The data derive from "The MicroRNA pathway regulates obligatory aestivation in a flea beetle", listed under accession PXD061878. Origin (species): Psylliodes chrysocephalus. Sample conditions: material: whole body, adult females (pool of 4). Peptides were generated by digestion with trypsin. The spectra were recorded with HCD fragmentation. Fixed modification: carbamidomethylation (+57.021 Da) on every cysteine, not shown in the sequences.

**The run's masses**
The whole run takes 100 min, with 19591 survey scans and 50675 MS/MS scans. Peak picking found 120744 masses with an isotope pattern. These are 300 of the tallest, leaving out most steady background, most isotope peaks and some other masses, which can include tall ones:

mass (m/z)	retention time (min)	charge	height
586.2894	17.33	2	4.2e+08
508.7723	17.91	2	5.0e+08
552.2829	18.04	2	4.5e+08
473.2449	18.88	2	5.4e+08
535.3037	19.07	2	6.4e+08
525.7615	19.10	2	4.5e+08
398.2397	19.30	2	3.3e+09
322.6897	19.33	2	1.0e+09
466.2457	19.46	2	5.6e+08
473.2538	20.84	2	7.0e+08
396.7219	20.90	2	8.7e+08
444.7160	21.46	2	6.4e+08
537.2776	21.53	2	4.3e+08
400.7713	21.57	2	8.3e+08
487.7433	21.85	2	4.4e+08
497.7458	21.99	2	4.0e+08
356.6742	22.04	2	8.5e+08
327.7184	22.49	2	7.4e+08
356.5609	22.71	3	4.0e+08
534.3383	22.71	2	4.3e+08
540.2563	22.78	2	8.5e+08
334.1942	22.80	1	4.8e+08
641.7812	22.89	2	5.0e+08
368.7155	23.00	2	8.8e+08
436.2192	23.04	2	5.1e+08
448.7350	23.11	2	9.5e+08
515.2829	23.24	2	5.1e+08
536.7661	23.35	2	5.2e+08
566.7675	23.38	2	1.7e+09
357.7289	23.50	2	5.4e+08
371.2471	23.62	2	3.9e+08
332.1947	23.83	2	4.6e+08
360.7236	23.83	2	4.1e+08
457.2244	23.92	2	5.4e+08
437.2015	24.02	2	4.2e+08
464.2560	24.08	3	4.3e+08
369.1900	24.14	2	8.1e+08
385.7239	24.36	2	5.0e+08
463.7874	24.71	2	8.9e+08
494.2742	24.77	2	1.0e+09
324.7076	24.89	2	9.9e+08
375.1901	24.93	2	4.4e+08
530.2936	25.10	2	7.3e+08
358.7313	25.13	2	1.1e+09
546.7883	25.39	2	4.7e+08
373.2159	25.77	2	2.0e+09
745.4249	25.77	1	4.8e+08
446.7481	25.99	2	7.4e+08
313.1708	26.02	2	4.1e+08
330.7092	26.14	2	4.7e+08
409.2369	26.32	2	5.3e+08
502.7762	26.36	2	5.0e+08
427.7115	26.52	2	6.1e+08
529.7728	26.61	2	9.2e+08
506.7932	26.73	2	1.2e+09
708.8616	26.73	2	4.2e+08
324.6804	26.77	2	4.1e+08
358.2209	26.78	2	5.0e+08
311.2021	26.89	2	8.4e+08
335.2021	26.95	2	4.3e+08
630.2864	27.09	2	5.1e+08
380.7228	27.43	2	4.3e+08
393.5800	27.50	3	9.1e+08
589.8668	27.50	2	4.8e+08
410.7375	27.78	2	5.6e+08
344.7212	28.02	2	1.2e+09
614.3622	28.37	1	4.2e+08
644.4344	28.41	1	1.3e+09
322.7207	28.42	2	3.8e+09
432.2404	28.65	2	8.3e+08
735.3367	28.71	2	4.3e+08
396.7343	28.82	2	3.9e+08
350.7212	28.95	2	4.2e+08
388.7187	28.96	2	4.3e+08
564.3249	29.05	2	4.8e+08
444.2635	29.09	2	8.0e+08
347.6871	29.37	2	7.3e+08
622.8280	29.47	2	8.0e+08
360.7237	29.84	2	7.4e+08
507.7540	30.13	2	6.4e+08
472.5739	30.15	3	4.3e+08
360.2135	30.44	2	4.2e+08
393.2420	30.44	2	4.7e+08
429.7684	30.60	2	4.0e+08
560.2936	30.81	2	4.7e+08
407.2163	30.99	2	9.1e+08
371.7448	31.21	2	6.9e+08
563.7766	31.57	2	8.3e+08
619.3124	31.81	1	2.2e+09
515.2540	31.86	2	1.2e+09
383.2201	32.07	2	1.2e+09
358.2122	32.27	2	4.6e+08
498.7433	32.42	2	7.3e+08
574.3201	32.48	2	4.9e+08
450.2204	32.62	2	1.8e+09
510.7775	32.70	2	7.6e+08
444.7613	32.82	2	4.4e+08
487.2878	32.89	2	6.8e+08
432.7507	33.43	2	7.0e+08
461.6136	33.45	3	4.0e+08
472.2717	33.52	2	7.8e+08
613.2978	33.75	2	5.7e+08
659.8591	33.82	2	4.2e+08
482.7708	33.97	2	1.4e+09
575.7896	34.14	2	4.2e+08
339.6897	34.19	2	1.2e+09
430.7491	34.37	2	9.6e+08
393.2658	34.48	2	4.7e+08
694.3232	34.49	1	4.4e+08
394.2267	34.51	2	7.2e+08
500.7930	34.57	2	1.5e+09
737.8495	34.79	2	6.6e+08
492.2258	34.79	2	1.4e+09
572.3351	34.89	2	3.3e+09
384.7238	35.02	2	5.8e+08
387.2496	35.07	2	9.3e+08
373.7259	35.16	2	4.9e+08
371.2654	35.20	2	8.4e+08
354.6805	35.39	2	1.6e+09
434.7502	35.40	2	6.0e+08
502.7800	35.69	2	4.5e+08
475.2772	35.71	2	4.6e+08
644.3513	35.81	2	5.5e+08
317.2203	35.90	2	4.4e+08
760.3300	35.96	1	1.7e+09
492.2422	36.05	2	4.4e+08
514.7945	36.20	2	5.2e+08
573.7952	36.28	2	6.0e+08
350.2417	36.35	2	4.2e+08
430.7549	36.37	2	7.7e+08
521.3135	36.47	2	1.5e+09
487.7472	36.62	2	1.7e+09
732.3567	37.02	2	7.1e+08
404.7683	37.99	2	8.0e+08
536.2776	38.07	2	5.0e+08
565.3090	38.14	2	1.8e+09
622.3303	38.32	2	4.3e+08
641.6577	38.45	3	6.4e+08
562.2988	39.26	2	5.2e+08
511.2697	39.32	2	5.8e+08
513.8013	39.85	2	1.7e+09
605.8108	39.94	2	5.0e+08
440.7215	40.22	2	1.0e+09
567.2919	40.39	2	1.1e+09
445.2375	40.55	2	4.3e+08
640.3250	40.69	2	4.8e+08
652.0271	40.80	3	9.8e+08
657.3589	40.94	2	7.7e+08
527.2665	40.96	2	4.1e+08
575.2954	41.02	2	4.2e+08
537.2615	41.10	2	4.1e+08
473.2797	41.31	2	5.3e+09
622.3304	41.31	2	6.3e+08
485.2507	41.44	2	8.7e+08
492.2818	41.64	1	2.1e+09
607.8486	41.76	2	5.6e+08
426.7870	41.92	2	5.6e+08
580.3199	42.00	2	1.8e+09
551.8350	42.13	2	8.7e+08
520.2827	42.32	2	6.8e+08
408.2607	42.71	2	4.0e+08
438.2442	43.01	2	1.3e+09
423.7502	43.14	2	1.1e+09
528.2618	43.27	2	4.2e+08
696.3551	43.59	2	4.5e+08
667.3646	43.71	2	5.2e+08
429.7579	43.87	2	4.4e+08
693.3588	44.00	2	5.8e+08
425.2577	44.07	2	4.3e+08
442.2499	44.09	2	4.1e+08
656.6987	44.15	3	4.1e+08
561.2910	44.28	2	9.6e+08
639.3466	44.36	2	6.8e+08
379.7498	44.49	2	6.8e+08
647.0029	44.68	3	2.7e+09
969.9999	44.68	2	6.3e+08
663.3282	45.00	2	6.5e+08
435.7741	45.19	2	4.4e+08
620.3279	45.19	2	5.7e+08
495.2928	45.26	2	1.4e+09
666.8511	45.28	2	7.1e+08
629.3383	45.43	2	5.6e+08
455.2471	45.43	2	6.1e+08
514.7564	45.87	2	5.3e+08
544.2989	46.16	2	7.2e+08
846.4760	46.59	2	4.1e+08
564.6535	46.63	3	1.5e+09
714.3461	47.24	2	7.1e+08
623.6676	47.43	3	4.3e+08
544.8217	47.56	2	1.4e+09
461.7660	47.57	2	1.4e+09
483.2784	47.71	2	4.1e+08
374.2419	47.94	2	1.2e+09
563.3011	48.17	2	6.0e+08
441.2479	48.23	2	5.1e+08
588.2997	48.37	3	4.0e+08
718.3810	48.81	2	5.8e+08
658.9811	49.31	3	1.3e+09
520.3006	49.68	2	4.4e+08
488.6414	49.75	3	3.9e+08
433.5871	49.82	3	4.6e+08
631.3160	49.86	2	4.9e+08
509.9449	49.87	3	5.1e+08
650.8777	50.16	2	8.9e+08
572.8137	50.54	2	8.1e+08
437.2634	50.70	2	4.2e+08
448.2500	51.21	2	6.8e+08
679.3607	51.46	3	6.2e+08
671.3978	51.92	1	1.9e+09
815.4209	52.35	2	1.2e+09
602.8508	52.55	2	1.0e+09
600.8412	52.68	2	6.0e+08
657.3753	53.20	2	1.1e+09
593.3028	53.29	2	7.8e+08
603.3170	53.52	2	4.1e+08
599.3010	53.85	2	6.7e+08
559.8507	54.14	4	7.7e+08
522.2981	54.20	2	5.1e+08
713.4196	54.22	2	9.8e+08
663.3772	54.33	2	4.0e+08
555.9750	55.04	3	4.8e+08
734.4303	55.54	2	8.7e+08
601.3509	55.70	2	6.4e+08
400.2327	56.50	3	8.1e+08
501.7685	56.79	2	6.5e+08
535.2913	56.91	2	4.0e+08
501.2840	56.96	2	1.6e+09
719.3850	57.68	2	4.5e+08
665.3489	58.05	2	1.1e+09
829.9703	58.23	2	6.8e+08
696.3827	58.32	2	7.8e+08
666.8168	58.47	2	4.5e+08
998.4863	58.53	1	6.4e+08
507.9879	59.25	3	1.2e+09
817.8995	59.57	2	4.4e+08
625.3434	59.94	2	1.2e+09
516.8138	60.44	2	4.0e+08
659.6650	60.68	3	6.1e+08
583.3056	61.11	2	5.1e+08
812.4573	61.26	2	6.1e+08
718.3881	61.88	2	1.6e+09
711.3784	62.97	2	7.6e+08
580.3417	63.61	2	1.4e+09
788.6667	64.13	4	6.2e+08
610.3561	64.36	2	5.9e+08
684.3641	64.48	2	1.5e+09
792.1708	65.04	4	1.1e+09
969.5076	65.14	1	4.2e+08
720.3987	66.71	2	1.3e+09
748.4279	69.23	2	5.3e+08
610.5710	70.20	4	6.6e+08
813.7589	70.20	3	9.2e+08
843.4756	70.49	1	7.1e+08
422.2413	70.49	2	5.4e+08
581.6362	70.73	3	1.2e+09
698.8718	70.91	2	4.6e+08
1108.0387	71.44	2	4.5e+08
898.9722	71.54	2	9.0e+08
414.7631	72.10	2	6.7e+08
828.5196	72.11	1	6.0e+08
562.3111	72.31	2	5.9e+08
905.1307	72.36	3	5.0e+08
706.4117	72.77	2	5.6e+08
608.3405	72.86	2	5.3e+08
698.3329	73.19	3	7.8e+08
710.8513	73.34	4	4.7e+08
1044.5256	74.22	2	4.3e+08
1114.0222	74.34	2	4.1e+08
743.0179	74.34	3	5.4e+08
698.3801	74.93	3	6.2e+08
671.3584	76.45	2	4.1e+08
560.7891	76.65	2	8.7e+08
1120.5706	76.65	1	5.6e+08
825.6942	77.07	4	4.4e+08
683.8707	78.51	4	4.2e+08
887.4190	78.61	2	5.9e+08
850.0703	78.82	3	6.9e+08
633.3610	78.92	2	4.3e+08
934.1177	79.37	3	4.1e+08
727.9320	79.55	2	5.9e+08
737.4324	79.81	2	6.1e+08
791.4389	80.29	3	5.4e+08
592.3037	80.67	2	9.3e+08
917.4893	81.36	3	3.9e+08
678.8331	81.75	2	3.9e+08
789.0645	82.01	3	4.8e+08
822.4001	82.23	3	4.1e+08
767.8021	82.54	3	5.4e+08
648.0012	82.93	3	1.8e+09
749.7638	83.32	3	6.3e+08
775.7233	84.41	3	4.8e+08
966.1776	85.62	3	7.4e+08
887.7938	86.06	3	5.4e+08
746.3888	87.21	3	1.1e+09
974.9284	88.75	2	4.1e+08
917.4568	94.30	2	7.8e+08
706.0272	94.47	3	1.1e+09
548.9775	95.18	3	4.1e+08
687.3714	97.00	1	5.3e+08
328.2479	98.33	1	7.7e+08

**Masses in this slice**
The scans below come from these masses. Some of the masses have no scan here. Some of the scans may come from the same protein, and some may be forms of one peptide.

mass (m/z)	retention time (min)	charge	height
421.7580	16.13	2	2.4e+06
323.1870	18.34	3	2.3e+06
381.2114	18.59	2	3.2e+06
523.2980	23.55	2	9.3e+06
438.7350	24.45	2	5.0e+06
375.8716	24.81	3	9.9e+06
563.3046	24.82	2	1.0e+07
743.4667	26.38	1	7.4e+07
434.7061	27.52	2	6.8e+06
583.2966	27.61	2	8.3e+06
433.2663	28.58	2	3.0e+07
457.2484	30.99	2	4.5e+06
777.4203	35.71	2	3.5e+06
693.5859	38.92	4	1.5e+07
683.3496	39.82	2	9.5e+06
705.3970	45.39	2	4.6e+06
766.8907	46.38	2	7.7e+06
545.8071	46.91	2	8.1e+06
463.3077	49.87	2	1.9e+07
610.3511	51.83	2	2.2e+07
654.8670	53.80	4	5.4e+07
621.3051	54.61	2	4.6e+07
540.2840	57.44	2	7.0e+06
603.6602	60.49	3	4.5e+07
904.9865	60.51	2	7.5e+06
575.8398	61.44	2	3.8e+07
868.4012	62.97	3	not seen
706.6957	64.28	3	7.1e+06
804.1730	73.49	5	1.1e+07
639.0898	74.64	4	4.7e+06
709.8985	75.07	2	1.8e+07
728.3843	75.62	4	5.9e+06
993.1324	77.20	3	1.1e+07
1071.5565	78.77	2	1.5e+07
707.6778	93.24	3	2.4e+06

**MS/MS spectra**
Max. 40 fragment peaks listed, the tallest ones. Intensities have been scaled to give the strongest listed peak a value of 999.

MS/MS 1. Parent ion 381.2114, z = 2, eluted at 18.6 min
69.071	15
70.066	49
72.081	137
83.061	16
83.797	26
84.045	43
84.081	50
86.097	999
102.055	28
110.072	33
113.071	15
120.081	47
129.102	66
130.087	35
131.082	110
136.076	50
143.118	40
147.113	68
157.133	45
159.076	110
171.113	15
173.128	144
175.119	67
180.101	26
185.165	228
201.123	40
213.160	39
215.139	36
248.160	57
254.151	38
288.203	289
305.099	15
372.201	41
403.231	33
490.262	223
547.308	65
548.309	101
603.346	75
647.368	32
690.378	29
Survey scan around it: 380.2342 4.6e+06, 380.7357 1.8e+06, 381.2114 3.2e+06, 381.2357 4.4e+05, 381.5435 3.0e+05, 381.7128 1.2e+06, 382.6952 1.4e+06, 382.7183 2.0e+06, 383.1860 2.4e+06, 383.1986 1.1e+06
Leading candidate: ASISDIR
Probability: 99%
Could also be: n/a
From: Dolichyl-diphosphooligosaccharide--protein glycosyltransferase subunit 2 (PSYICH_LOCUS5376, A0A9P0CQR2)
Peak identities:
immonium L/I 86.097
a2 131.082
b2 159.076
internal-SI-CO 173.128
y1 175.119
internal-SI 201.123
b3-H2O 254.151
y2 288.203
y3 403.231
y4 490.262
y5 603.346
y6 690.378

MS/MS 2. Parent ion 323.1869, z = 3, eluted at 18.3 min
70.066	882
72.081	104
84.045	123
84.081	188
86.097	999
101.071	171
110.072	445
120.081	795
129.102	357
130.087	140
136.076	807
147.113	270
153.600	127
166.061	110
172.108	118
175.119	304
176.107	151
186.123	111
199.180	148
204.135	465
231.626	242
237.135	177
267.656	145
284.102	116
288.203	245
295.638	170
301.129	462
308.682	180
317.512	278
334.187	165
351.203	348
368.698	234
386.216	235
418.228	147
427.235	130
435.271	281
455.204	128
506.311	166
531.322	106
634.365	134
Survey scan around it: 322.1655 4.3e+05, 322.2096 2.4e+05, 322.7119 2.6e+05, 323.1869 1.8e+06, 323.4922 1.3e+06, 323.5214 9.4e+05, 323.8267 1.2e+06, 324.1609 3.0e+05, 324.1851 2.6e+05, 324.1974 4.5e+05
Leading candidate: PVHQAFLR
Probability: 99%
Could also be: n/a
From: Dolichyl-diphosphooligosaccharide--protein glycosyltransferase subunit 2 (PSYICH_LOCUS5376, A0A9P0CQR2)
Peak identities:
immonium P 70.066
immonium V 72.081
immonium Q-NH3 84.045
immonium L/I 86.097
immonium Q 101.071
immonium H 110.072
immonium F 120.081
y1 175.119
b4^2 231.626
internal-VH 237.135
y2 288.203
p-NH3^3 317.512
b3 334.187
y6^2 386.216
y7-NH3^2 427.235
y3 435.271
y4 506.311
y5 634.365

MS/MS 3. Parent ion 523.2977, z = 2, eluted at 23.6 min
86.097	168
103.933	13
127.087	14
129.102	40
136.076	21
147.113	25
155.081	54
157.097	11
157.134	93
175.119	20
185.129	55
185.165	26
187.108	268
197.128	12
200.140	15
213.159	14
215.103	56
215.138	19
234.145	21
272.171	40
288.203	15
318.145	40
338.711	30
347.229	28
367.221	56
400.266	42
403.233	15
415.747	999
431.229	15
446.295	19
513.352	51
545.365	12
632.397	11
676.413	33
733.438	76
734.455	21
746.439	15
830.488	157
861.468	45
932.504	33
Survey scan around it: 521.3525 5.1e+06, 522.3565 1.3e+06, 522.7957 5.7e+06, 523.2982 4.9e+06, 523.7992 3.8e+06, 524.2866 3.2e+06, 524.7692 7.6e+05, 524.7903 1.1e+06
Leading candidate: LADNSVVLSK
Probability: 99%
Could also be: n/a
From: Dolichyl-diphosphooligosaccharide--protein glycosyltransferase subunit 2 (PSYICH_LOCUS5376, A0A9P0CQR2)
Peak identities:
immonium L/I 86.097
y1-H2O 129.102
y1 147.113
a2 157.134
b2 185.129
y2 234.145
y3 347.229
y4 446.295
y5 545.365
y6 632.397
y7 746.439
y8 861.468
y9 932.504

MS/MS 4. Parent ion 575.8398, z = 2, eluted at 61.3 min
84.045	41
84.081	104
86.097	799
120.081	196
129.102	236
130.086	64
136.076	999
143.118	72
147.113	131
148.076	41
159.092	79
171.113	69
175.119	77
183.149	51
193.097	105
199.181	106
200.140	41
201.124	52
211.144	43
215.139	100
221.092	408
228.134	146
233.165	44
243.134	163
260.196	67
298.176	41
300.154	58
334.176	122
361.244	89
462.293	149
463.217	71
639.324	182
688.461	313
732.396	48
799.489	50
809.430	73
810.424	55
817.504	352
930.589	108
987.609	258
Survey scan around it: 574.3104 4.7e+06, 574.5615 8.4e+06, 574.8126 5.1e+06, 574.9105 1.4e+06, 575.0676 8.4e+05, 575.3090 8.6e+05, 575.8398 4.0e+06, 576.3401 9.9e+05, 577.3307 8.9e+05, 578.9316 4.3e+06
Leading candidate: YGLEILTTLK
Probability: 99%
Could also be: n/a
From: Dolichyl-diphosphooligosaccharide--protein glycosyltransferase subunit 2 (PSYICH_LOCUS5376, A0A9P0CQR2)
Peak identities:
immonium E-H2O 84.045
immonium K-NH3 84.081
immonium L/I 86.097
y1-H2O 129.102
y1-NH3 130.086
immonium Y 136.076
internal-GL-CO 143.118
y1 147.113
internal-GL 171.113
a2 193.097
internal-LT 215.139
b2 221.092
internal-LE 243.134
y2 260.196
internal-GLE 300.154
b3 334.176
y3 361.244
y4 462.293
b4 463.217
y6 688.461
y7-H2O 799.489
y7 817.504
y8 930.589
y9 987.609

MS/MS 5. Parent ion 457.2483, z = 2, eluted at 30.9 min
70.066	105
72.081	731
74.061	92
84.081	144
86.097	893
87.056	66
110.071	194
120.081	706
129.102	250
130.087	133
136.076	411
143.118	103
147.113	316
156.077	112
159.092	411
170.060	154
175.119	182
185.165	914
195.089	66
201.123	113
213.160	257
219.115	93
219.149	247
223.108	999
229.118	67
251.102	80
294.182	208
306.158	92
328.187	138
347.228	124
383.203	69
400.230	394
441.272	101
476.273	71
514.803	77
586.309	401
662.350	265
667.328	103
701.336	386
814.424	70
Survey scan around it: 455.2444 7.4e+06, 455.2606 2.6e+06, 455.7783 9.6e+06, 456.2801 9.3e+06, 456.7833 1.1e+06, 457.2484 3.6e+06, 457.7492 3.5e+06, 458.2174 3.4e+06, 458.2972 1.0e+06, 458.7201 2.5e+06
Leading candidate: VLDWPQR
Probability: 99%
Could also be: n/a
From: Androgen-dependent TFPI-regulating protein (PSYICH_LOCUS3189, A0A9P0CLR0)
Peak identities:
immonium P 70.066
immonium V 72.081
immonium L/I 86.097
immonium W 159.092
y1 175.119
a2 185.165
internal-LD-CO 201.123
b2 213.160
internal-LD 229.118
b3 328.187
y3-NH3 383.203
y3 400.230
y4 586.309
y5 701.336
y6 814.424

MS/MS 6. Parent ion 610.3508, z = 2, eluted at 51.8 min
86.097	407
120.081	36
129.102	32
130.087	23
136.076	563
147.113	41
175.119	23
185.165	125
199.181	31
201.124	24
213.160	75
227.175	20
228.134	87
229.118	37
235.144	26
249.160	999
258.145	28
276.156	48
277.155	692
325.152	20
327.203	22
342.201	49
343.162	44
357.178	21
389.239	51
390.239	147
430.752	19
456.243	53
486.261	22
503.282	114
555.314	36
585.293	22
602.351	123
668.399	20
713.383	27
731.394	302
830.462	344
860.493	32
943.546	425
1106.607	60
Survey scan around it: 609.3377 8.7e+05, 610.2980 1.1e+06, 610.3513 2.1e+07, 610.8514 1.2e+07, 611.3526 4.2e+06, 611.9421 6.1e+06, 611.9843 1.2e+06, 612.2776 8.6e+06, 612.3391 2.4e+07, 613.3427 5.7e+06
Leading candidate: LYLVEVNLEK
Probability: 99%
Could also be: n/a
From: Dolichyl-diphosphooligosaccharide--protein glycosyltransferase subunit 2 (PSYICH_LOCUS5376, A0A9P0CQR2)
Peak identities:
immonium L/I 86.097
y1-H2O 129.102
y1-NH3 130.087
immonium Y 136.076
y1 147.113
internal-LV-CO 185.165
internal-VE-CO 201.124
internal-LV 213.160
internal-NL 228.134
internal-VE 229.118
a2 249.160
y2-H2O 258.145
y2 276.156
b2 277.155
internal-EVN-H2O 325.152
internal-VNL 327.203
internal-LVE 342.201
internal-EVN 343.162
internal-NLE 357.178
y3 389.239
b3 390.239
internal-EVNL 456.243
y4-NH3 486.261
y4 503.282
y5 602.351
y6-H2O 713.383
y6 731.394
y7 830.462
y8 943.546
y9 1106.607

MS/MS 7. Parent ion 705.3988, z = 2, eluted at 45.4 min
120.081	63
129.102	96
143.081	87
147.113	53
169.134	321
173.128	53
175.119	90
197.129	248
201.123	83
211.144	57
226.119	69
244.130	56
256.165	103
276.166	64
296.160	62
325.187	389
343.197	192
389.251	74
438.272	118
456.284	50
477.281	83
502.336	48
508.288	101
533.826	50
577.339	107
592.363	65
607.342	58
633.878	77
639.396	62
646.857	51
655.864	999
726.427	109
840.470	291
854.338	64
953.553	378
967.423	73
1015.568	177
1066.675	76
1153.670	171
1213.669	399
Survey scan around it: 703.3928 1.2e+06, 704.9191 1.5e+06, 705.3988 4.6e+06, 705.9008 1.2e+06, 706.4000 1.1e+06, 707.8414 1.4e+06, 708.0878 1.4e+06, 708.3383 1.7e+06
Leading candidate: VPPTPIELESVTK
Probability: 90%
Could also be: n/a
From: Dolichyl-diphosphooligosaccharide--protein glycosyltransferase subunit 2 (PSYICH_LOCUS5376, A0A9P0CQR2)
Peak identities:
y1-H2O 129.102
y1 147.113
a2 169.134
internal-VT-CO 173.128
b2 197.129
internal-VT 201.123
internal-PI 211.144
internal-PPT 296.160
y9^2 508.288
y11^2 607.342
y12-H2O^2 646.857
y12^2 655.864
y9 1015.568
y11 1213.669
Looks chimeric with: AALSILNSHLLTR, 2+, precursor 704.92. Ions: b2 143.081, y1 175.119, b3 256.165, y2 276.166, b4 343.197, y3 389.251, b5 456.284, y4 502.336, y5 639.396, y6 726.427, y7 840.470, y8 953.553, y10 1153.670

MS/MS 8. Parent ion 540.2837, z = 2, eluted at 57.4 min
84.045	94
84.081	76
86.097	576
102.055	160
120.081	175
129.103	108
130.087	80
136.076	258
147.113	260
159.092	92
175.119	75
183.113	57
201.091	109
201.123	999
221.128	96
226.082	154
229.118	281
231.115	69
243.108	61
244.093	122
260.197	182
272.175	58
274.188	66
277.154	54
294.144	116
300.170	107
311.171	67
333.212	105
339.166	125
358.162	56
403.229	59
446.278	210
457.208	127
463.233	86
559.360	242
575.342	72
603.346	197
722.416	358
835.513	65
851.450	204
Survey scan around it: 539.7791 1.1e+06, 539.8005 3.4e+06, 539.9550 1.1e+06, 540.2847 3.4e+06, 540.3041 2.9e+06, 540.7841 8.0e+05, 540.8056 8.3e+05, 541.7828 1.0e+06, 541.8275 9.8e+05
Leading candidate: DLEFELSVK
Probability: 99%
Could also be: n/a
From: Large ribosomal subunit protein mL46 (PSYICH_LOCUS13626, A0A9P0D7I6)
Peak identities:
immonium E-H2O 84.045
immonium K-NH3 84.081
immonium L/I 86.097
immonium E 102.055
immonium F 120.081
y1-H2O 129.103
y1-NH3 130.087
y1 147.113
a2 201.123
b2 229.118
y3 333.212
b3 358.162
y5 575.342
y6 722.416
y7 851.450

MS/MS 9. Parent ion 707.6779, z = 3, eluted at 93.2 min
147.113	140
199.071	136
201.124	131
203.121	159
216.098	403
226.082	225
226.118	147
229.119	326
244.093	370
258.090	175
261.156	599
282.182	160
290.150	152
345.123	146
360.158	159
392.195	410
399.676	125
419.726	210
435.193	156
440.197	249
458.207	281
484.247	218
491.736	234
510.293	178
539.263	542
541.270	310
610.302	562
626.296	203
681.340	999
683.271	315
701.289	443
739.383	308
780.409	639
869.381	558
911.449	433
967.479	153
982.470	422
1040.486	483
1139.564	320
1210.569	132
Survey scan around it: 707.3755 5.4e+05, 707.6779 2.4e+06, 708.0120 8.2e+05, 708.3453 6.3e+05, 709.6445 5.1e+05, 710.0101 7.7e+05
Leading candidate: NEPCSLPAIVEMVAAFMNK
Probability: 99%
Could also be: n/a
From: Deoxyribonuclease TATDN1 (PSYICH_LOCUS10682, A0A9P0CXC6)
Peak identities:
y1 147.113
internal-SL 201.124
a2 216.098
b2-H2O 226.082
internal-VE 229.119
b2 244.093
internal-PC 258.090
y2 261.156
internal-LPA 282.182
internal-AAF 290.150
internal-PCS 345.123
internal-VEM 360.158
y3 392.195
internal-PCSL 458.207
internal-PAIVE 510.293
y4 539.263
y5 610.302
internal-PCSLPA 626.296
y6 681.340
b6 701.289
y7 780.409
b8 869.381
y8 911.449
b9 982.470
y9 1040.486
y10 1139.564
b11 1210.569

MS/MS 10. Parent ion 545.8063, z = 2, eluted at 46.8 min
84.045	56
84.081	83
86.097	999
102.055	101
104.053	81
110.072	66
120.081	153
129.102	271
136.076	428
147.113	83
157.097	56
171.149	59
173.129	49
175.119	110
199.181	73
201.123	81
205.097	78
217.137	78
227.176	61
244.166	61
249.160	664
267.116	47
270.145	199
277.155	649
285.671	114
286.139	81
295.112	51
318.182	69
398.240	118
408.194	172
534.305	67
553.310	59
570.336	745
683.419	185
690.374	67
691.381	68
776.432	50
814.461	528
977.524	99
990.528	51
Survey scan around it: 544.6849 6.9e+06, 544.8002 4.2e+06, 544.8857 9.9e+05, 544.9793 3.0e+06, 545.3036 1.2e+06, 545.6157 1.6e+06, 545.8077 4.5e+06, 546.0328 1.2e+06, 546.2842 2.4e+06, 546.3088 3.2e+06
Leading candidate: LYMLPQGLR
Probability: 99%
Could also be: n/a
From: Large ribosomal subunit protein mL46 (PSYICH_LOCUS13626, A0A9P0D7I6)
Peak identities:
immonium Q-NH3 84.045
immonium L/I 86.097
immonium M 104.053
immonium Y 136.076
y1 175.119
a2 249.160
internal-YM-CO 267.116
b2 277.155
y5^2 285.671
internal-YM 295.112
b3 408.194
y5-NH3 553.310
y5 570.336
y6 683.419
y7 814.461
y8 977.524

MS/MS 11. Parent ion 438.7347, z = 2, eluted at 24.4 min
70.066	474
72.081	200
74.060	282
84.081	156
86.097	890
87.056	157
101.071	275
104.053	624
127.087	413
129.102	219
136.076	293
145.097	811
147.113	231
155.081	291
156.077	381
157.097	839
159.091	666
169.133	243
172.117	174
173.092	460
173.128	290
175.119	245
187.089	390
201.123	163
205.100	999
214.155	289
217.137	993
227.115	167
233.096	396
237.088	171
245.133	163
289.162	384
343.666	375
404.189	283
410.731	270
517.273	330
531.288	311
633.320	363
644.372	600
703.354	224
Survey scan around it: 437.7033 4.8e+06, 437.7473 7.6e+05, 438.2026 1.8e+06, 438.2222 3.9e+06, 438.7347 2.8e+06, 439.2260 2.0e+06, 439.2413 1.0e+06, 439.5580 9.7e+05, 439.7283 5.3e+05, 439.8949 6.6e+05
Leading candidate: TMIENLR
Probability: 45%
Could also be: anything else 55%
From: Phosphomannomutase (PSYICH_LOCUS5670, A0A9P0CUF2), if the peptide is right
Peak identities:
a1 74.060
immonium L/I 86.097
immonium N 87.056
immonium M 104.053
y1 175.119
a2 205.100
b2 233.096
y4 531.288
y5 644.372

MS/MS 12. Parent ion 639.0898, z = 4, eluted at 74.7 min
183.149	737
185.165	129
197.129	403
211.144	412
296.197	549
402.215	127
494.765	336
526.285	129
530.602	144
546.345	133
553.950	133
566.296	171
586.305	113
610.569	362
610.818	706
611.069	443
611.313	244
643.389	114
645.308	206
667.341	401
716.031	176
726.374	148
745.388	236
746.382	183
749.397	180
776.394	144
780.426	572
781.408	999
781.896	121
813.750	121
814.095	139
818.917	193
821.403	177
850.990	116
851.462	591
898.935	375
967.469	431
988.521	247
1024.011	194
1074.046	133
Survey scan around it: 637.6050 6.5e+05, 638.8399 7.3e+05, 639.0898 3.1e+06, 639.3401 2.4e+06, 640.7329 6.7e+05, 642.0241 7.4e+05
Leading candidate: LPPVVIHCFTGTLEHALTYLDR isolated at M+1
Probability: 99%
Could also be: n/a
From: Deoxyribonuclease TATDN1 (PSYICH_LOCUS10682, A0A9P0CXC6)
Peak identities:
a2 183.149
internal-PV 197.129
b2 211.144
internal-PVV 296.197
y8^2 494.765
internal-PVVIH 546.345
y4 566.296
y20^4 586.305
y21^4 610.569
y21^4 iso1 610.818
y21^4 iso2 611.069
internal-PPVVIH 643.389
y16^3 645.308
y5 667.341
y18^3 716.031
y13^2 745.388
y6 780.426
y20^3 781.408
y21^3 813.750
y14^2 818.917
y7 851.462
y15^2 898.935
y16^2 967.469
y8 988.521
y17^2 1024.011

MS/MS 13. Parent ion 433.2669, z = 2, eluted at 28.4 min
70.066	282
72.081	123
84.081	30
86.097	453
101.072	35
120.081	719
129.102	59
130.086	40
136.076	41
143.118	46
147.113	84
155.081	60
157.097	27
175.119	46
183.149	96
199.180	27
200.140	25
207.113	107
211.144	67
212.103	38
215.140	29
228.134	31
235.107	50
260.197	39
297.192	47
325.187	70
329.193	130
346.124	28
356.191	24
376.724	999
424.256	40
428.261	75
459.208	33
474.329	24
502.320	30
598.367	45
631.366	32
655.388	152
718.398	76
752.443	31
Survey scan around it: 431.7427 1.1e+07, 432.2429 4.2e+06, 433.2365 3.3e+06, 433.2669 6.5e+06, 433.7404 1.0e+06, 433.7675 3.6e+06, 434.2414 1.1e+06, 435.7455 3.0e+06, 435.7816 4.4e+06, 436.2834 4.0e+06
Leading candidate: IPGGLVPGR
Probability: 99%
Could also be: n/a
From: Galectin domain-containing protein (PSYICH_LOCUS11482, A0A9P0D2P2)
Peak identities:
immonium P 70.066
immonium V 72.081
immonium L/I 86.097
internal-PG 155.081
y1 175.119
a2 183.149
b2 211.144
internal-PGG 212.103
internal-GGL 228.134
a4 297.192
b4 325.187
y3 329.193
y8^2 376.724
p-H2O^2 424.256
y4 428.261
y6 598.367
y7 655.388
y8 752.443

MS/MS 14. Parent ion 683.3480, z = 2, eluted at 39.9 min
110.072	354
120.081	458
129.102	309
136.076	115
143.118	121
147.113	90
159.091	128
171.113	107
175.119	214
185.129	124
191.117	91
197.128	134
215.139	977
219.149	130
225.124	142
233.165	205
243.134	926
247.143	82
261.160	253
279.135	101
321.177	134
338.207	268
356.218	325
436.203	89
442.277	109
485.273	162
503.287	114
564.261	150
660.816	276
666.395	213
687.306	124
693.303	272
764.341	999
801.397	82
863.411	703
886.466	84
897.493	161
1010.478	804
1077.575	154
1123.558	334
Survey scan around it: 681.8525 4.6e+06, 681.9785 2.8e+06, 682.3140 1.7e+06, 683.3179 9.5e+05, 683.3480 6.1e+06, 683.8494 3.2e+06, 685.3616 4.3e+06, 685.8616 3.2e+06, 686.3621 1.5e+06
Leading candidate: EIIFVAEQDSSK
Probability: 99%
Could also be: n/a
From: Dolichyl-diphosphooligosaccharide--protein glycosyltransferase subunit 2 (PSYICH_LOCUS5376, A0A9P0CQR2)
Peak identities:
immonium F 120.081
y1-H2O 129.102
internal-VA-CO 143.118
y1 147.113
internal-VA 171.113
a2 215.139
internal-FV-CO 219.149
b2-H2O 225.124
internal-IF-CO 233.165
b2 243.134
internal-FV 247.143
internal-IF 261.160
y3 321.177
b3-H2O 338.207
b3 356.218
y4 436.203
b4-H2O 485.273
b4 503.287
y5 564.261
y6 693.303
y7 764.341
y8 863.411
y9 1010.478
y10 1123.558

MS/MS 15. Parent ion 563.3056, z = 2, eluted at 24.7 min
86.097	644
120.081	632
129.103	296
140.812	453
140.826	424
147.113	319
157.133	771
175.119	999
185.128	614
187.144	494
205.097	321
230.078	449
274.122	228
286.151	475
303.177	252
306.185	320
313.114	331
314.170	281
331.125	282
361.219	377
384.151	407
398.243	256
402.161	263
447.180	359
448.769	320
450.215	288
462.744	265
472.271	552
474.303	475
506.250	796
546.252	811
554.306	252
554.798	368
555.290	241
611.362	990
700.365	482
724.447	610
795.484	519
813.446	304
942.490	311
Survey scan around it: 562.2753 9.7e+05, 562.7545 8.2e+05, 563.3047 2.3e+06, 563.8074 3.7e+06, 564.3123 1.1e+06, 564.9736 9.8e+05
Leading candidate: DNTALHLSVR
Probability: 99%
Could also be: n/a
From: Galectin domain-containing protein (PSYICH_LOCUS11482, A0A9P0D2P2)
Peak identities:
immonium L/I 86.097
internal-AL-CO 157.133
y1 175.119
internal-AL 185.128
b2 230.078
y5^2 306.185
b3-H2O 313.114
b3 331.125
y3 361.219
b4-H2O 384.151
y7^2 398.243
b4 402.161
y8^2 448.769
y4 474.303
y5 611.362
y6 724.447
y7 795.484

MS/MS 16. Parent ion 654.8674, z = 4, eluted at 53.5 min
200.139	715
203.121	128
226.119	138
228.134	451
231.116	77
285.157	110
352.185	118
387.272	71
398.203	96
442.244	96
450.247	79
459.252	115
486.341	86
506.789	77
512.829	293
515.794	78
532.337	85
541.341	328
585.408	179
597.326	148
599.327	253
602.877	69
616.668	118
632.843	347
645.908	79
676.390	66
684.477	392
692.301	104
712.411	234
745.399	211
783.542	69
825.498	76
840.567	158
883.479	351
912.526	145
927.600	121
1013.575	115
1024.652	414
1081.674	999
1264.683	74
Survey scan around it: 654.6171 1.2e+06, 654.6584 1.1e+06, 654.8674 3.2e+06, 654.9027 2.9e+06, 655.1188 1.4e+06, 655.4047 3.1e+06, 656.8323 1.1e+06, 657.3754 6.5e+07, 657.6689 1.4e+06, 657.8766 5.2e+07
Leading candidate: RPQSPHLTIYAPQLTSLLSISHR isolated at M+1
Probability: 99%
Could also be: n/a
From: Succinate dehydrogenase cytochrome b560 subunit, mitochondrial (PSYICH_LOCUS14747, A0A9P0D929)
Peak identities:
b6^2 352.185
b8-H2O^2 450.247
b8^2 459.252
b9-H2O^2 506.789
b9^2 515.794
b10^2 597.326
y5 599.327
b11^2 632.843
y12^2 676.390
y6 712.411
b13^2 745.399
y7 825.498
y8 912.526
y9 1013.575
b11 1264.683

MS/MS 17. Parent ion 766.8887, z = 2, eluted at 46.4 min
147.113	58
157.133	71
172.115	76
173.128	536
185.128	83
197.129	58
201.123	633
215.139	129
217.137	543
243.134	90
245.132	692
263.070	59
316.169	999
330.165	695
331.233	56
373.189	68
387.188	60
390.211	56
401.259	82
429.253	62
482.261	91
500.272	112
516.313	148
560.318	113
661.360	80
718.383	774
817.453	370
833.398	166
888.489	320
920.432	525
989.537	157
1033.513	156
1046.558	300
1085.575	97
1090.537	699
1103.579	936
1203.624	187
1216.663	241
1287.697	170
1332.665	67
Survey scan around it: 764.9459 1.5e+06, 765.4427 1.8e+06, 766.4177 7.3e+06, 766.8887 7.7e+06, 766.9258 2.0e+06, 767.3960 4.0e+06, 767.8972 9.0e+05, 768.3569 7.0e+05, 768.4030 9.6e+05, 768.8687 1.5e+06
Leading candidate: SLEIGLSDSDGGAALK
Probability: 90%
Could also be: n/a
From: Dolichyl-diphosphooligosaccharide--protein glycosyltransferase subunit 2 (PSYICH_LOCUS5376, A0A9P0CQR2)
Peak identities:
y1 147.113
internal-AL-CO 157.133
a2 173.128
internal-AL 185.128
b2 201.123
internal-LE-CO 215.139
internal-LE 243.134
b3 330.165
y3 331.233
b5-H2O 482.261
b5 500.272
y6 516.313
y9 833.398
y10 920.432
y11 1033.513
y12 1090.537
y13 1203.624
y14 1332.665
Looks chimeric with: MLALGGTAVGTGLNTR, 2+, precursor 766.42. Ions: b2 245.132, b3 316.169, y3 390.211, b4 429.253, y5 560.318, y6 661.360, y7 718.383, y8 817.453, y9 888.489, y10 989.537, y11 1046.558, y12 1103.579, y13 1216.663, y14 1287.697

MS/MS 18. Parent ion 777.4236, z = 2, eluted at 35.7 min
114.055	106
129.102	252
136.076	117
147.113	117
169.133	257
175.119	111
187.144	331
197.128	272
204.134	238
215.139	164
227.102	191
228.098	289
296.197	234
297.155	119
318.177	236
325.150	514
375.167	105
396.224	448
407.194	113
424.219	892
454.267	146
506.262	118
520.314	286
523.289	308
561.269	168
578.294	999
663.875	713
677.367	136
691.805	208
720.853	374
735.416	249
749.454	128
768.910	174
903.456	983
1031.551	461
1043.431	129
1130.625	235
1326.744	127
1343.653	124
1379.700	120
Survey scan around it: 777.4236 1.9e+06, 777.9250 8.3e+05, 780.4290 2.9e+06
Leading candidate: [Acetyl]-ANPVVKPEVPYNGK
Probability: 99%
Could also be: n/a
From: Galectin domain-containing protein (PSYICH_LOCUS11482, A0A9P0D2P2)
Peak identities:
b1 114.055
y1-H2O 129.102
immonium Y 136.076
y1 147.113
internal-PV-CO 169.133
internal-PV 197.128
y2 204.134
internal-PE 227.102
b2 228.098
internal-PVV 296.197
a3 297.155
y3 318.177
b3 325.150
internal-PYN 375.167
a4 396.224
b4-NH3 407.194
b4 424.219
internal-VKPE 454.267
b5-NH3 506.262
b5 523.289
y5-NH3 561.269
y5 578.294
y12^2 663.875
y6 677.367
p-NH3^2 768.910
y8 903.456
y9 1031.551
y10 1130.625
y12 1326.744

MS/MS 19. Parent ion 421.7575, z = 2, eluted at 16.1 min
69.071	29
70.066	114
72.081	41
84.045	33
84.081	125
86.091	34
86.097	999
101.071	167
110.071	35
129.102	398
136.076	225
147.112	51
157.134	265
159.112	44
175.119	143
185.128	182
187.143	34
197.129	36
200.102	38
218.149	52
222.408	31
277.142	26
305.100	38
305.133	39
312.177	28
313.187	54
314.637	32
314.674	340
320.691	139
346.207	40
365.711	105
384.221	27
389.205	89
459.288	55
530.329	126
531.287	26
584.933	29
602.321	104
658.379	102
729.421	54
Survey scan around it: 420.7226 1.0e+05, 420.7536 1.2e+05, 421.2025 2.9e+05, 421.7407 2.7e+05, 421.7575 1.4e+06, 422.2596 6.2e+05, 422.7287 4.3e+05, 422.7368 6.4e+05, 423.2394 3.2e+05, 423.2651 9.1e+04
Leading candidate: IAQALQAK
Probability: 99%
Could also be: n/a
From: Dolichyl-diphosphooligosaccharide--protein glycosyltransferase subunit 2 (PSYICH_LOCUS5376, A0A9P0CQR2)
Peak identities:
immonium Q-NH3 84.045
immonium K-NH3 84.081
immonium L/I 86.097
immonium Q 101.071
y1-H2O 129.102
y1 147.112
a2 157.134
b2 185.128
internal-AQ 200.102
y2 218.149
b3 313.187
y3 346.207
b4 384.221
y4 459.288
y5 530.329
y6 658.379
y7 729.421

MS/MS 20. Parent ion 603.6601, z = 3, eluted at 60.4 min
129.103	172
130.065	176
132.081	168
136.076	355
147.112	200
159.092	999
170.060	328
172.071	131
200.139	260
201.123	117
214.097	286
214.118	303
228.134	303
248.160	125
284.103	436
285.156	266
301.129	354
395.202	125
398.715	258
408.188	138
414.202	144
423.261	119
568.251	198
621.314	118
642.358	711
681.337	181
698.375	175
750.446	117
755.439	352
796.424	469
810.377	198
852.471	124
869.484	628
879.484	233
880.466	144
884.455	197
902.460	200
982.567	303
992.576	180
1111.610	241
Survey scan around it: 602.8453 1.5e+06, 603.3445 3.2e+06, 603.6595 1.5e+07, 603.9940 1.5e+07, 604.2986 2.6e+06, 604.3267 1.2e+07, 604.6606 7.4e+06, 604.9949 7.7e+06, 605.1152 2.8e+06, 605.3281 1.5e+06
Leading candidate: WNLGNIEINLGSHLTK
Probability: 99%
Could also be: n/a
From: Dolichyl-diphosphooligosaccharide--protein glycosyltransferase subunit 2 (PSYICH_LOCUS5376, A0A9P0CQR2)
Peak identities:
y1-H2O 129.103
y1 147.112
immonium W 159.092
internal-GN 172.071
internal-NL-CO 200.139
internal-NL 228.134
y2 248.160
b2-NH3 284.103
internal-NLG 285.156
b2 301.129
internal-LGSH 395.202
b5-NH3 568.251
y6 642.358
b6-NH3 681.337
y7 755.439
b7-NH3 810.377
y8 869.484
y9 982.567
y10 1111.610

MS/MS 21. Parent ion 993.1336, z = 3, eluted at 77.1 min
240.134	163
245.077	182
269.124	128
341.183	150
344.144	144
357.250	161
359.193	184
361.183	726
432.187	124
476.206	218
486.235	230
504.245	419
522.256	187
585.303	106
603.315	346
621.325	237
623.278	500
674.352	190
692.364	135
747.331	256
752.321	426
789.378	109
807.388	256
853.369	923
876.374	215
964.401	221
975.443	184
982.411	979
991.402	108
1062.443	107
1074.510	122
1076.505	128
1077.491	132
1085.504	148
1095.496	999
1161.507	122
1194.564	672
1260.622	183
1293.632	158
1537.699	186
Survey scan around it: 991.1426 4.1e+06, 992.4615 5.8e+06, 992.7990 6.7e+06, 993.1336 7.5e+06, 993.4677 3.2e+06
Leading candidate: unidentified

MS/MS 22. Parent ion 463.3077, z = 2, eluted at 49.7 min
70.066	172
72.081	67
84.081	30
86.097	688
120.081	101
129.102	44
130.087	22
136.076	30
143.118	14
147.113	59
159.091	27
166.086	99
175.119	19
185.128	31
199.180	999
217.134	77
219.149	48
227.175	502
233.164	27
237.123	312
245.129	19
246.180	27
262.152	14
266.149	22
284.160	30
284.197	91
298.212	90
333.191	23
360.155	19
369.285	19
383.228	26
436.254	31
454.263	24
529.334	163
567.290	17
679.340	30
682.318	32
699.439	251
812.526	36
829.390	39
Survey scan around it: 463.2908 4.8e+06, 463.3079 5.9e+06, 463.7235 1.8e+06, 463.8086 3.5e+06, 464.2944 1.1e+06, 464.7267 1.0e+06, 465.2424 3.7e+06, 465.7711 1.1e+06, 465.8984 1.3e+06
Leading candidate: LLGLPSVVK
Probability: 99%
Could also be: n/a
From: Androgen-dependent TFPI-regulating protein (PSYICH_LOCUS3189, A0A9P0CLR0)
Peak identities:
immonium P 70.066
immonium V 72.081
immonium K-NH3 84.081
immonium L/I 86.097
y1-H2O 129.102
y1-NH3 130.087
y1 147.113
a2 199.180
b2 227.175
y2 246.180
internal-PSV-H2O 266.149
internal-PSV 284.160
b3 284.197
internal-PSVV 383.228
y5 529.334
y7 699.439
y8 812.526

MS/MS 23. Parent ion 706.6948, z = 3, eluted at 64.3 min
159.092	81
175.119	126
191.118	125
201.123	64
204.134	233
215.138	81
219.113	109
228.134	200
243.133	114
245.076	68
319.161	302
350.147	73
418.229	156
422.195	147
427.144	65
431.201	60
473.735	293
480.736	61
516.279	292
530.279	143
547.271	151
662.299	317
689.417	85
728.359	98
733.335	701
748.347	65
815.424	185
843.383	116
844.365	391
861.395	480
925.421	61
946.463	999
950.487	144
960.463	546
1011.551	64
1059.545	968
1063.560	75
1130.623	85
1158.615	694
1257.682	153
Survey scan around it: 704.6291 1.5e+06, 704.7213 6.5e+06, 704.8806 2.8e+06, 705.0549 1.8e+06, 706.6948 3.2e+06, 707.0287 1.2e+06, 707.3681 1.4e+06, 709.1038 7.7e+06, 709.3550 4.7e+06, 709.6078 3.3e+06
Leading candidate: FALDRVEDIVVQADEVDGK
Probability: 99%
Could also be: n/a
From: Dolichyl-diphosphooligosaccharide--protein glycosyltransferase subunit 2 (PSYICH_LOCUS5376, A0A9P0CQR2)
Peak identities:
a2 191.118
y2 204.134
b2 219.113
internal-VQ 228.134
internal-ED 245.076
y3 319.161
y4 418.229
y8-H2O^2 422.195
y8^2 431.201
b8^2 473.735
y9^2 480.736
b9^2 530.279
y5 547.271
y6 662.299
y7 733.335
y8-H2O 843.383
y8-NH3 844.365
y8 861.395
b8 946.463
y17^2 950.487
y9 960.463
b9 1059.545
a10 1130.623
b10 1158.615
b11 1257.682

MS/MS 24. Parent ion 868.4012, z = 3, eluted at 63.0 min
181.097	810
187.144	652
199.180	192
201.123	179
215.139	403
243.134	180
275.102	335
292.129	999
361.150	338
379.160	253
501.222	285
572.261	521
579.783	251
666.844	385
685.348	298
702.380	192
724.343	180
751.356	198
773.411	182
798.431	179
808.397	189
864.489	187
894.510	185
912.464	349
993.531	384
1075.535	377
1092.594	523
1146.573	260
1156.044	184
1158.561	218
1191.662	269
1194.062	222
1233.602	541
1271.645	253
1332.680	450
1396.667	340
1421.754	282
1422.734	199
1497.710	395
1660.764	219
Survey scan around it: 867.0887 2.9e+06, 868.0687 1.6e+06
Leading candidate: YQSIESSFYTYSAYNLLACHGK isolated at M+1
Probability: 99%
Could also be: n/a
From: Dolichyl-diphosphooligosaccharide--protein glycosyltransferase subunit 2 (PSYICH_LOCUS5376, A0A9P0CQR2)
Peak identities:
internal-SI 201.123
internal-IE-CO 215.139
internal-IE 243.134
b2-NH3 275.102
b2 292.129
b3-H2O 361.150
b3 379.160
y4 501.222
y5 572.261
y6 685.348
y7 798.431
y8 912.464
y9 1075.535
y10 1146.573
y20^2 1156.044
y11 1233.602
y12 1396.667
y13 1497.710
y14 1660.764

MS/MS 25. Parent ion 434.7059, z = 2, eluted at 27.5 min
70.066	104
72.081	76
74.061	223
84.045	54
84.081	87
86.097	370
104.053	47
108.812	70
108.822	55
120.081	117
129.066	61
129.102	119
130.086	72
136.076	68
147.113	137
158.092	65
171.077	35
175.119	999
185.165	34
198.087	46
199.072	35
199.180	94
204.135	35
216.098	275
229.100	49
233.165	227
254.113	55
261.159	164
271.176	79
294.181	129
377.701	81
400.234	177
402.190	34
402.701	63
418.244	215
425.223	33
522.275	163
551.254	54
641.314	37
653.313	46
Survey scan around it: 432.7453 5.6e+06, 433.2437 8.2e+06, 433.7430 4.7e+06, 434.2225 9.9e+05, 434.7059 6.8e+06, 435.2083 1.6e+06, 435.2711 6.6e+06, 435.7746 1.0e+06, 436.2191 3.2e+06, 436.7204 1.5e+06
Leading candidate: TNMPMFK
Probability: 99%
Could also be: n/a
From: PX domain-containing protein (PSYICH_LOCUS13221, A0A9P0D2J9)
Peak identities:
immonium P 70.066
a1 74.061
immonium K-NH3 84.081
immonium M 104.053
immonium F 120.081
y1-H2O 129.102
y1-NH3 130.086
y1 147.113
b2-H2O 198.087
b2-NH3 199.072
b2 216.098
y2 294.181
y3 425.223
y4 522.275
y5 653.313

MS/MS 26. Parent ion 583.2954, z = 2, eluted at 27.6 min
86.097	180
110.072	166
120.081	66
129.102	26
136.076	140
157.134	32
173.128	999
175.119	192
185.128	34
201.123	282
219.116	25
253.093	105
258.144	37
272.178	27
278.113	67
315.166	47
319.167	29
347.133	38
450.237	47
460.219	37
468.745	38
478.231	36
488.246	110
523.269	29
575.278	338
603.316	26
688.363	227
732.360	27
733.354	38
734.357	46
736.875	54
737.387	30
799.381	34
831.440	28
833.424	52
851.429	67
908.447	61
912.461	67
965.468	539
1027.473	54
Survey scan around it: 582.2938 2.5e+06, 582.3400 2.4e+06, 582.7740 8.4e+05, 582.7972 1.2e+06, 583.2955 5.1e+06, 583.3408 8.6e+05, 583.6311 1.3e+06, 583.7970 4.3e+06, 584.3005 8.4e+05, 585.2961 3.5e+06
Leading candidate: SIGGYISPTDR
Probability: 99%
Could also be: n/a
From: Dolichyl-diphosphooligosaccharide--protein glycosyltransferase subunit 2 (PSYICH_LOCUS5376, A0A9P0CQR2)
Peak identities:
immonium L/I 86.097
immonium Y 136.076
a2 173.128
y1 175.119
b2 201.123
b3 258.144
internal-GGY 278.113
b4 315.166
a5 450.237
b5-H2O 460.219
b5 478.231
y4 488.246
y5 575.278
y6 688.363
y7 851.429
y8 908.447
y9 965.468

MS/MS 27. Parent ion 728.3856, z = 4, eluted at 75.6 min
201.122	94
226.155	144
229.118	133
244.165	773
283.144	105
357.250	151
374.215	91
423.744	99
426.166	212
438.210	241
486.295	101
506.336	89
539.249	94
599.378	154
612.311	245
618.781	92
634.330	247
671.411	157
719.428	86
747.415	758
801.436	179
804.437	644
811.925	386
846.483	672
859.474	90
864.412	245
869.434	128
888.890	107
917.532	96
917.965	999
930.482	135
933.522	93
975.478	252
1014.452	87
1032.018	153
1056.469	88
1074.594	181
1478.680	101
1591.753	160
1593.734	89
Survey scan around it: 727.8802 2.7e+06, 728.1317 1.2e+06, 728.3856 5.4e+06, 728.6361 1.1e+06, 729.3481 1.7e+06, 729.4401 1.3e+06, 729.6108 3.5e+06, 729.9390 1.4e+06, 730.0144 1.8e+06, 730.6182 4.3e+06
Leading candidate: TAQHPVLVLDPDFREFLESDIELPK isolated at M+2
Probability: 99%
Could also be: n/a
From: PX domain-containing protein (PSYICH_LOCUS13221, A0A9P0D2J9)
Peak identities:
internal-LD-CO 201.122
y2-H2O 226.155
internal-LD 229.118
y2 244.165
b3-H2O 283.144
y3 357.250
b7^2 374.215
b8^2 423.744
b4 438.210
y4 486.295
y5 599.378
y15^3 612.311
b6 634.330
b7 747.415
y7 801.436
y13^2 811.925
b8 846.483
y14^2 869.434
y15^2 917.965
y8 930.482
y16^2 975.478
y17^2 1032.018
b10 1074.594

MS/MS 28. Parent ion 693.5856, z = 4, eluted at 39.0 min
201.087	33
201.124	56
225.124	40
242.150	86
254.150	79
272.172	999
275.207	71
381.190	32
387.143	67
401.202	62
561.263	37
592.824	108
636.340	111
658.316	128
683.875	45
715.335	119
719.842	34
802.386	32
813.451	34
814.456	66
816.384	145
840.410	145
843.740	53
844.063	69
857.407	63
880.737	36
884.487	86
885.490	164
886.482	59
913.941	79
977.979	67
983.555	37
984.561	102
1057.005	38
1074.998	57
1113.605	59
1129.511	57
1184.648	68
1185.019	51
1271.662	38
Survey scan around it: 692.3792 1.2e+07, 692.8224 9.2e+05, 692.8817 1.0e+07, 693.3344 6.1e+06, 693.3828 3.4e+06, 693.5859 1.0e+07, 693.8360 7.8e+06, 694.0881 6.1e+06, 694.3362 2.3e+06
Leading candidate: IQGVSHPEADRFDINFQTGPSSDPR isolated at M+1
Probability: 90%
Could also be: n/a
From: Galectin domain-containing protein (PSYICH_LOCUS11482, A0A9P0D2P2)
Peak identities:
internal-EA 201.087
b2-NH3 225.124
b2 242.150
y2 272.172
internal-GVSH 381.190
y5 561.263
y6 658.316
y7 715.335
y8 816.384
b15^2 840.410
y23^3 843.740
b16^2 913.941
b17^2 977.979
b19^2 1057.005
y19^2 1074.998

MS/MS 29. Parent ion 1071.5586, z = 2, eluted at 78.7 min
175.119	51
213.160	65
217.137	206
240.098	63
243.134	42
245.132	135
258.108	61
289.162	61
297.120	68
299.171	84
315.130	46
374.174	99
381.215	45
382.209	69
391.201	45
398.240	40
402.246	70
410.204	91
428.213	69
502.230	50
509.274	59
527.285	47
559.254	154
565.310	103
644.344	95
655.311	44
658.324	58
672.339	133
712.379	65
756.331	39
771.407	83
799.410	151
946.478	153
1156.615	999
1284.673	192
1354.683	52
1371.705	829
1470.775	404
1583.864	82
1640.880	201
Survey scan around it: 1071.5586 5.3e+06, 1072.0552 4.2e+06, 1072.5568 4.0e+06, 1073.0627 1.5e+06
Leading candidate: MIEQGLVSQPIFSFYLNR
Probability: 75%
Could also be: anything else 25%
Peak identities:
y1 175.119
internal-LV 213.160
a2 217.137
internal-EQ-H2O 240.098
internal-IE 243.134
b2 245.132
internal-EQ 258.108
y2 289.162
internal-EQG-H2O 297.120
internal-QGL 299.171
internal-EQG 315.130
b3 374.174
internal-YLN 391.201
internal-QGLV 398.240
y3 402.246
internal-IEQG 428.213
b4 502.230
b5 559.254
y4 565.310
a6 644.344
b6-NH3 655.311
b6 672.339
y5 712.379
b7 771.407
y6 799.410
y7 946.478
y9 1156.615
y10 1284.673
y11-NH3 1354.683
y11 1371.705
y12 1470.775
y13 1583.864
y14 1640.880

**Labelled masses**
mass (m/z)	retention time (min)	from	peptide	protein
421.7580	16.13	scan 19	IAQALQAK	Dolichyl-diphosphooligosaccharide--protein glycosyltransferase subunit 2 (A0A9P0CQR2)
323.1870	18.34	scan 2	PVHQAFLR	Dolichyl-diphosphooligosaccharide--protein glycosyltransferase subunit 2 (A0A9P0CQR2)
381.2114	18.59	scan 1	ASISDIR	Dolichyl-diphosphooligosaccharide--protein glycosyltransferase subunit 2 (A0A9P0CQR2)
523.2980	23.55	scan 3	LADNSVVLSK	Dolichyl-diphosphooligosaccharide--protein glycosyltransferase subunit 2 (A0A9P0CQR2)
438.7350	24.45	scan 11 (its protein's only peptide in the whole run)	TMIENLR (only a guess)	Phosphomannomutase (A0A9P0CUF2), if the peptide is right (rests on one peptide)
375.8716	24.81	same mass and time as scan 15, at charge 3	DNTALHLSVR	Galectin domain-containing protein (A0A9P0D2P2)
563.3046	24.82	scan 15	DNTALHLSVR	Galectin domain-containing protein (A0A9P0D2P2)
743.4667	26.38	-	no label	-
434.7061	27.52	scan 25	TNMPMFK	PX domain-containing protein (A0A9P0D2J9)
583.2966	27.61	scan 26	SIGGYISPTDR	Dolichyl-diphosphooligosaccharide--protein glycosyltransferase subunit 2 (A0A9P0CQR2)
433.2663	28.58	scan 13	IPGGLVPGR	Galectin domain-containing protein (A0A9P0D2P2)
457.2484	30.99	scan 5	VLDWPQR	Androgen-dependent TFPI-regulating protein (A0A9P0CLR0)
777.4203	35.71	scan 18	[Acetyl]-ANPVVKPEVPYNGK	Galectin domain-containing protein (A0A9P0D2P2)
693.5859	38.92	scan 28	IQGVSHPEADRFDINFQTGPSSDPR isolated at M+1	Galectin domain-containing protein (A0A9P0D2P2)
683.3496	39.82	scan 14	EIIFVAEQDSSK	Dolichyl-diphosphooligosaccharide--protein glycosyltransferase subunit 2 (A0A9P0CQR2)
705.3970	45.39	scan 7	VPPTPIELESVTK	Dolichyl-diphosphooligosaccharide--protein glycosyltransferase subunit 2 (A0A9P0CQR2)
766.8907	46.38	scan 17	SLEIGLSDSDGGAALK	Dolichyl-diphosphooligosaccharide--protein glycosyltransferase subunit 2 (A0A9P0CQR2)
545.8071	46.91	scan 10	LYMLPQGLR	Large ribosomal subunit protein mL46 (A0A9P0D7I6)
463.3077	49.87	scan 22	LLGLPSVVK	Androgen-dependent TFPI-regulating protein (A0A9P0CLR0)
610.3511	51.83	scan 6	LYLVEVNLEK	Dolichyl-diphosphooligosaccharide--protein glycosyltransferase subunit 2 (A0A9P0CQR2)
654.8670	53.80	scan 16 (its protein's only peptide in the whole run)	RPQSPHLTIYAPQLTSLLSISHR isolated at M+1	Succinate dehydrogenase cytochrome b560 subunit, mitochondrial (A0A9P0D929) (rests on one peptide)
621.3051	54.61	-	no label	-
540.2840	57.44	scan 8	DLEFELSVK	Large ribosomal subunit protein mL46 (A0A9P0D7I6)
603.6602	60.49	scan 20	WNLGNIEINLGSHLTK	Dolichyl-diphosphooligosaccharide--protein glycosyltransferase subunit 2 (A0A9P0CQR2)
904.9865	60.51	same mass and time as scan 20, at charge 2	WNLGNIEINLGSHLTK	Dolichyl-diphosphooligosaccharide--protein glycosyltransferase subunit 2 (A0A9P0CQR2)
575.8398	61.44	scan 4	YGLEILTTLK	Dolichyl-diphosphooligosaccharide--protein glycosyltransferase subunit 2 (A0A9P0CQR2)
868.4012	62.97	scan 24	YQSIESSFYTYSAYNLLACHGK isolated at M+1	Dolichyl-diphosphooligosaccharide--protein glycosyltransferase subunit 2 (A0A9P0CQR2)
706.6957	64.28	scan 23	FALDRVEDIVVQADEVDGK	Dolichyl-diphosphooligosaccharide--protein glycosyltransferase subunit 2 (A0A9P0CQR2)
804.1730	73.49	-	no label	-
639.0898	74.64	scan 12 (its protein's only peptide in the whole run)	LPPVVIHCFTGTLEHALTYLDR isolated at M+1	Deoxyribonuclease TATDN1 (A0A9P0CXC6) (rests on one peptide)
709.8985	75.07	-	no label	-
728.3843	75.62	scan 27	TAQHPVLVLDPDFREFLESDIELPK isolated at M+2	PX domain-containing protein (A0A9P0D2J9)
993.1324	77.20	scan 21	no label	-
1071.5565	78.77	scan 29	MIEQGLVSQPIFSFYLNR (uncertain)	-
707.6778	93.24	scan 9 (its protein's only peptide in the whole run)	NEPCSLPAIVEMVAAFMNK	Deoxyribonuclease TATDN1 (A0A9P0CXC6) (rests on one peptide)

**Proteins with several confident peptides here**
- Scans 1, 2, 3, 4, 6, 7, 14, 17, 19, 20, 23, 24 and 26: 13 peptides of Dolichyl-diphosphooligosaccharide--protein glycosyltransferase subunit 2 (PSYICH_LOCUS5376, A0A9P0CQR2). These scans cover residues 24-34, 85-106, 125-141, 150-157, 183-201, 301-323, 371-386, 417-424, 431-452 and 477-492 of its 612 residues.
- Scans 5 and 22: 2 peptides of Androgen-dependent TFPI-regulating protein (PSYICH_LOCUS3189, A0A9P0CLR0). These scans cover residues 81-89 and 201-207 of its 242 residues.
- Scans 8 and 10: 2 peptides of Large ribosomal subunit protein mL46 (PSYICH_LOCUS13626, A0A9P0D7I6). These scans cover residues 65-73 and 160-168 of its 268 residues.
- Scans 9 and 12: 2 peptides of Deoxyribonuclease TATDN1 (PSYICH_LOCUS10682, A0A9P0CXC6). These scans cover residues 170-191 and 267-285 of its 305 residues.
- Scans 13, 15, 18 and 28: 4 peptides of Galectin domain-containing protein (PSYICH_LOCUS11482, A0A9P0D2P2). These scans cover residues 2-24 and 28-62 of its 673 residues.
- Scans 25 and 27: 2 peptides of PX domain-containing protein (PSYICH_LOCUS13221, A0A9P0D2J9). These scans cover residues 111-117 and 193-217 of its 467 residues.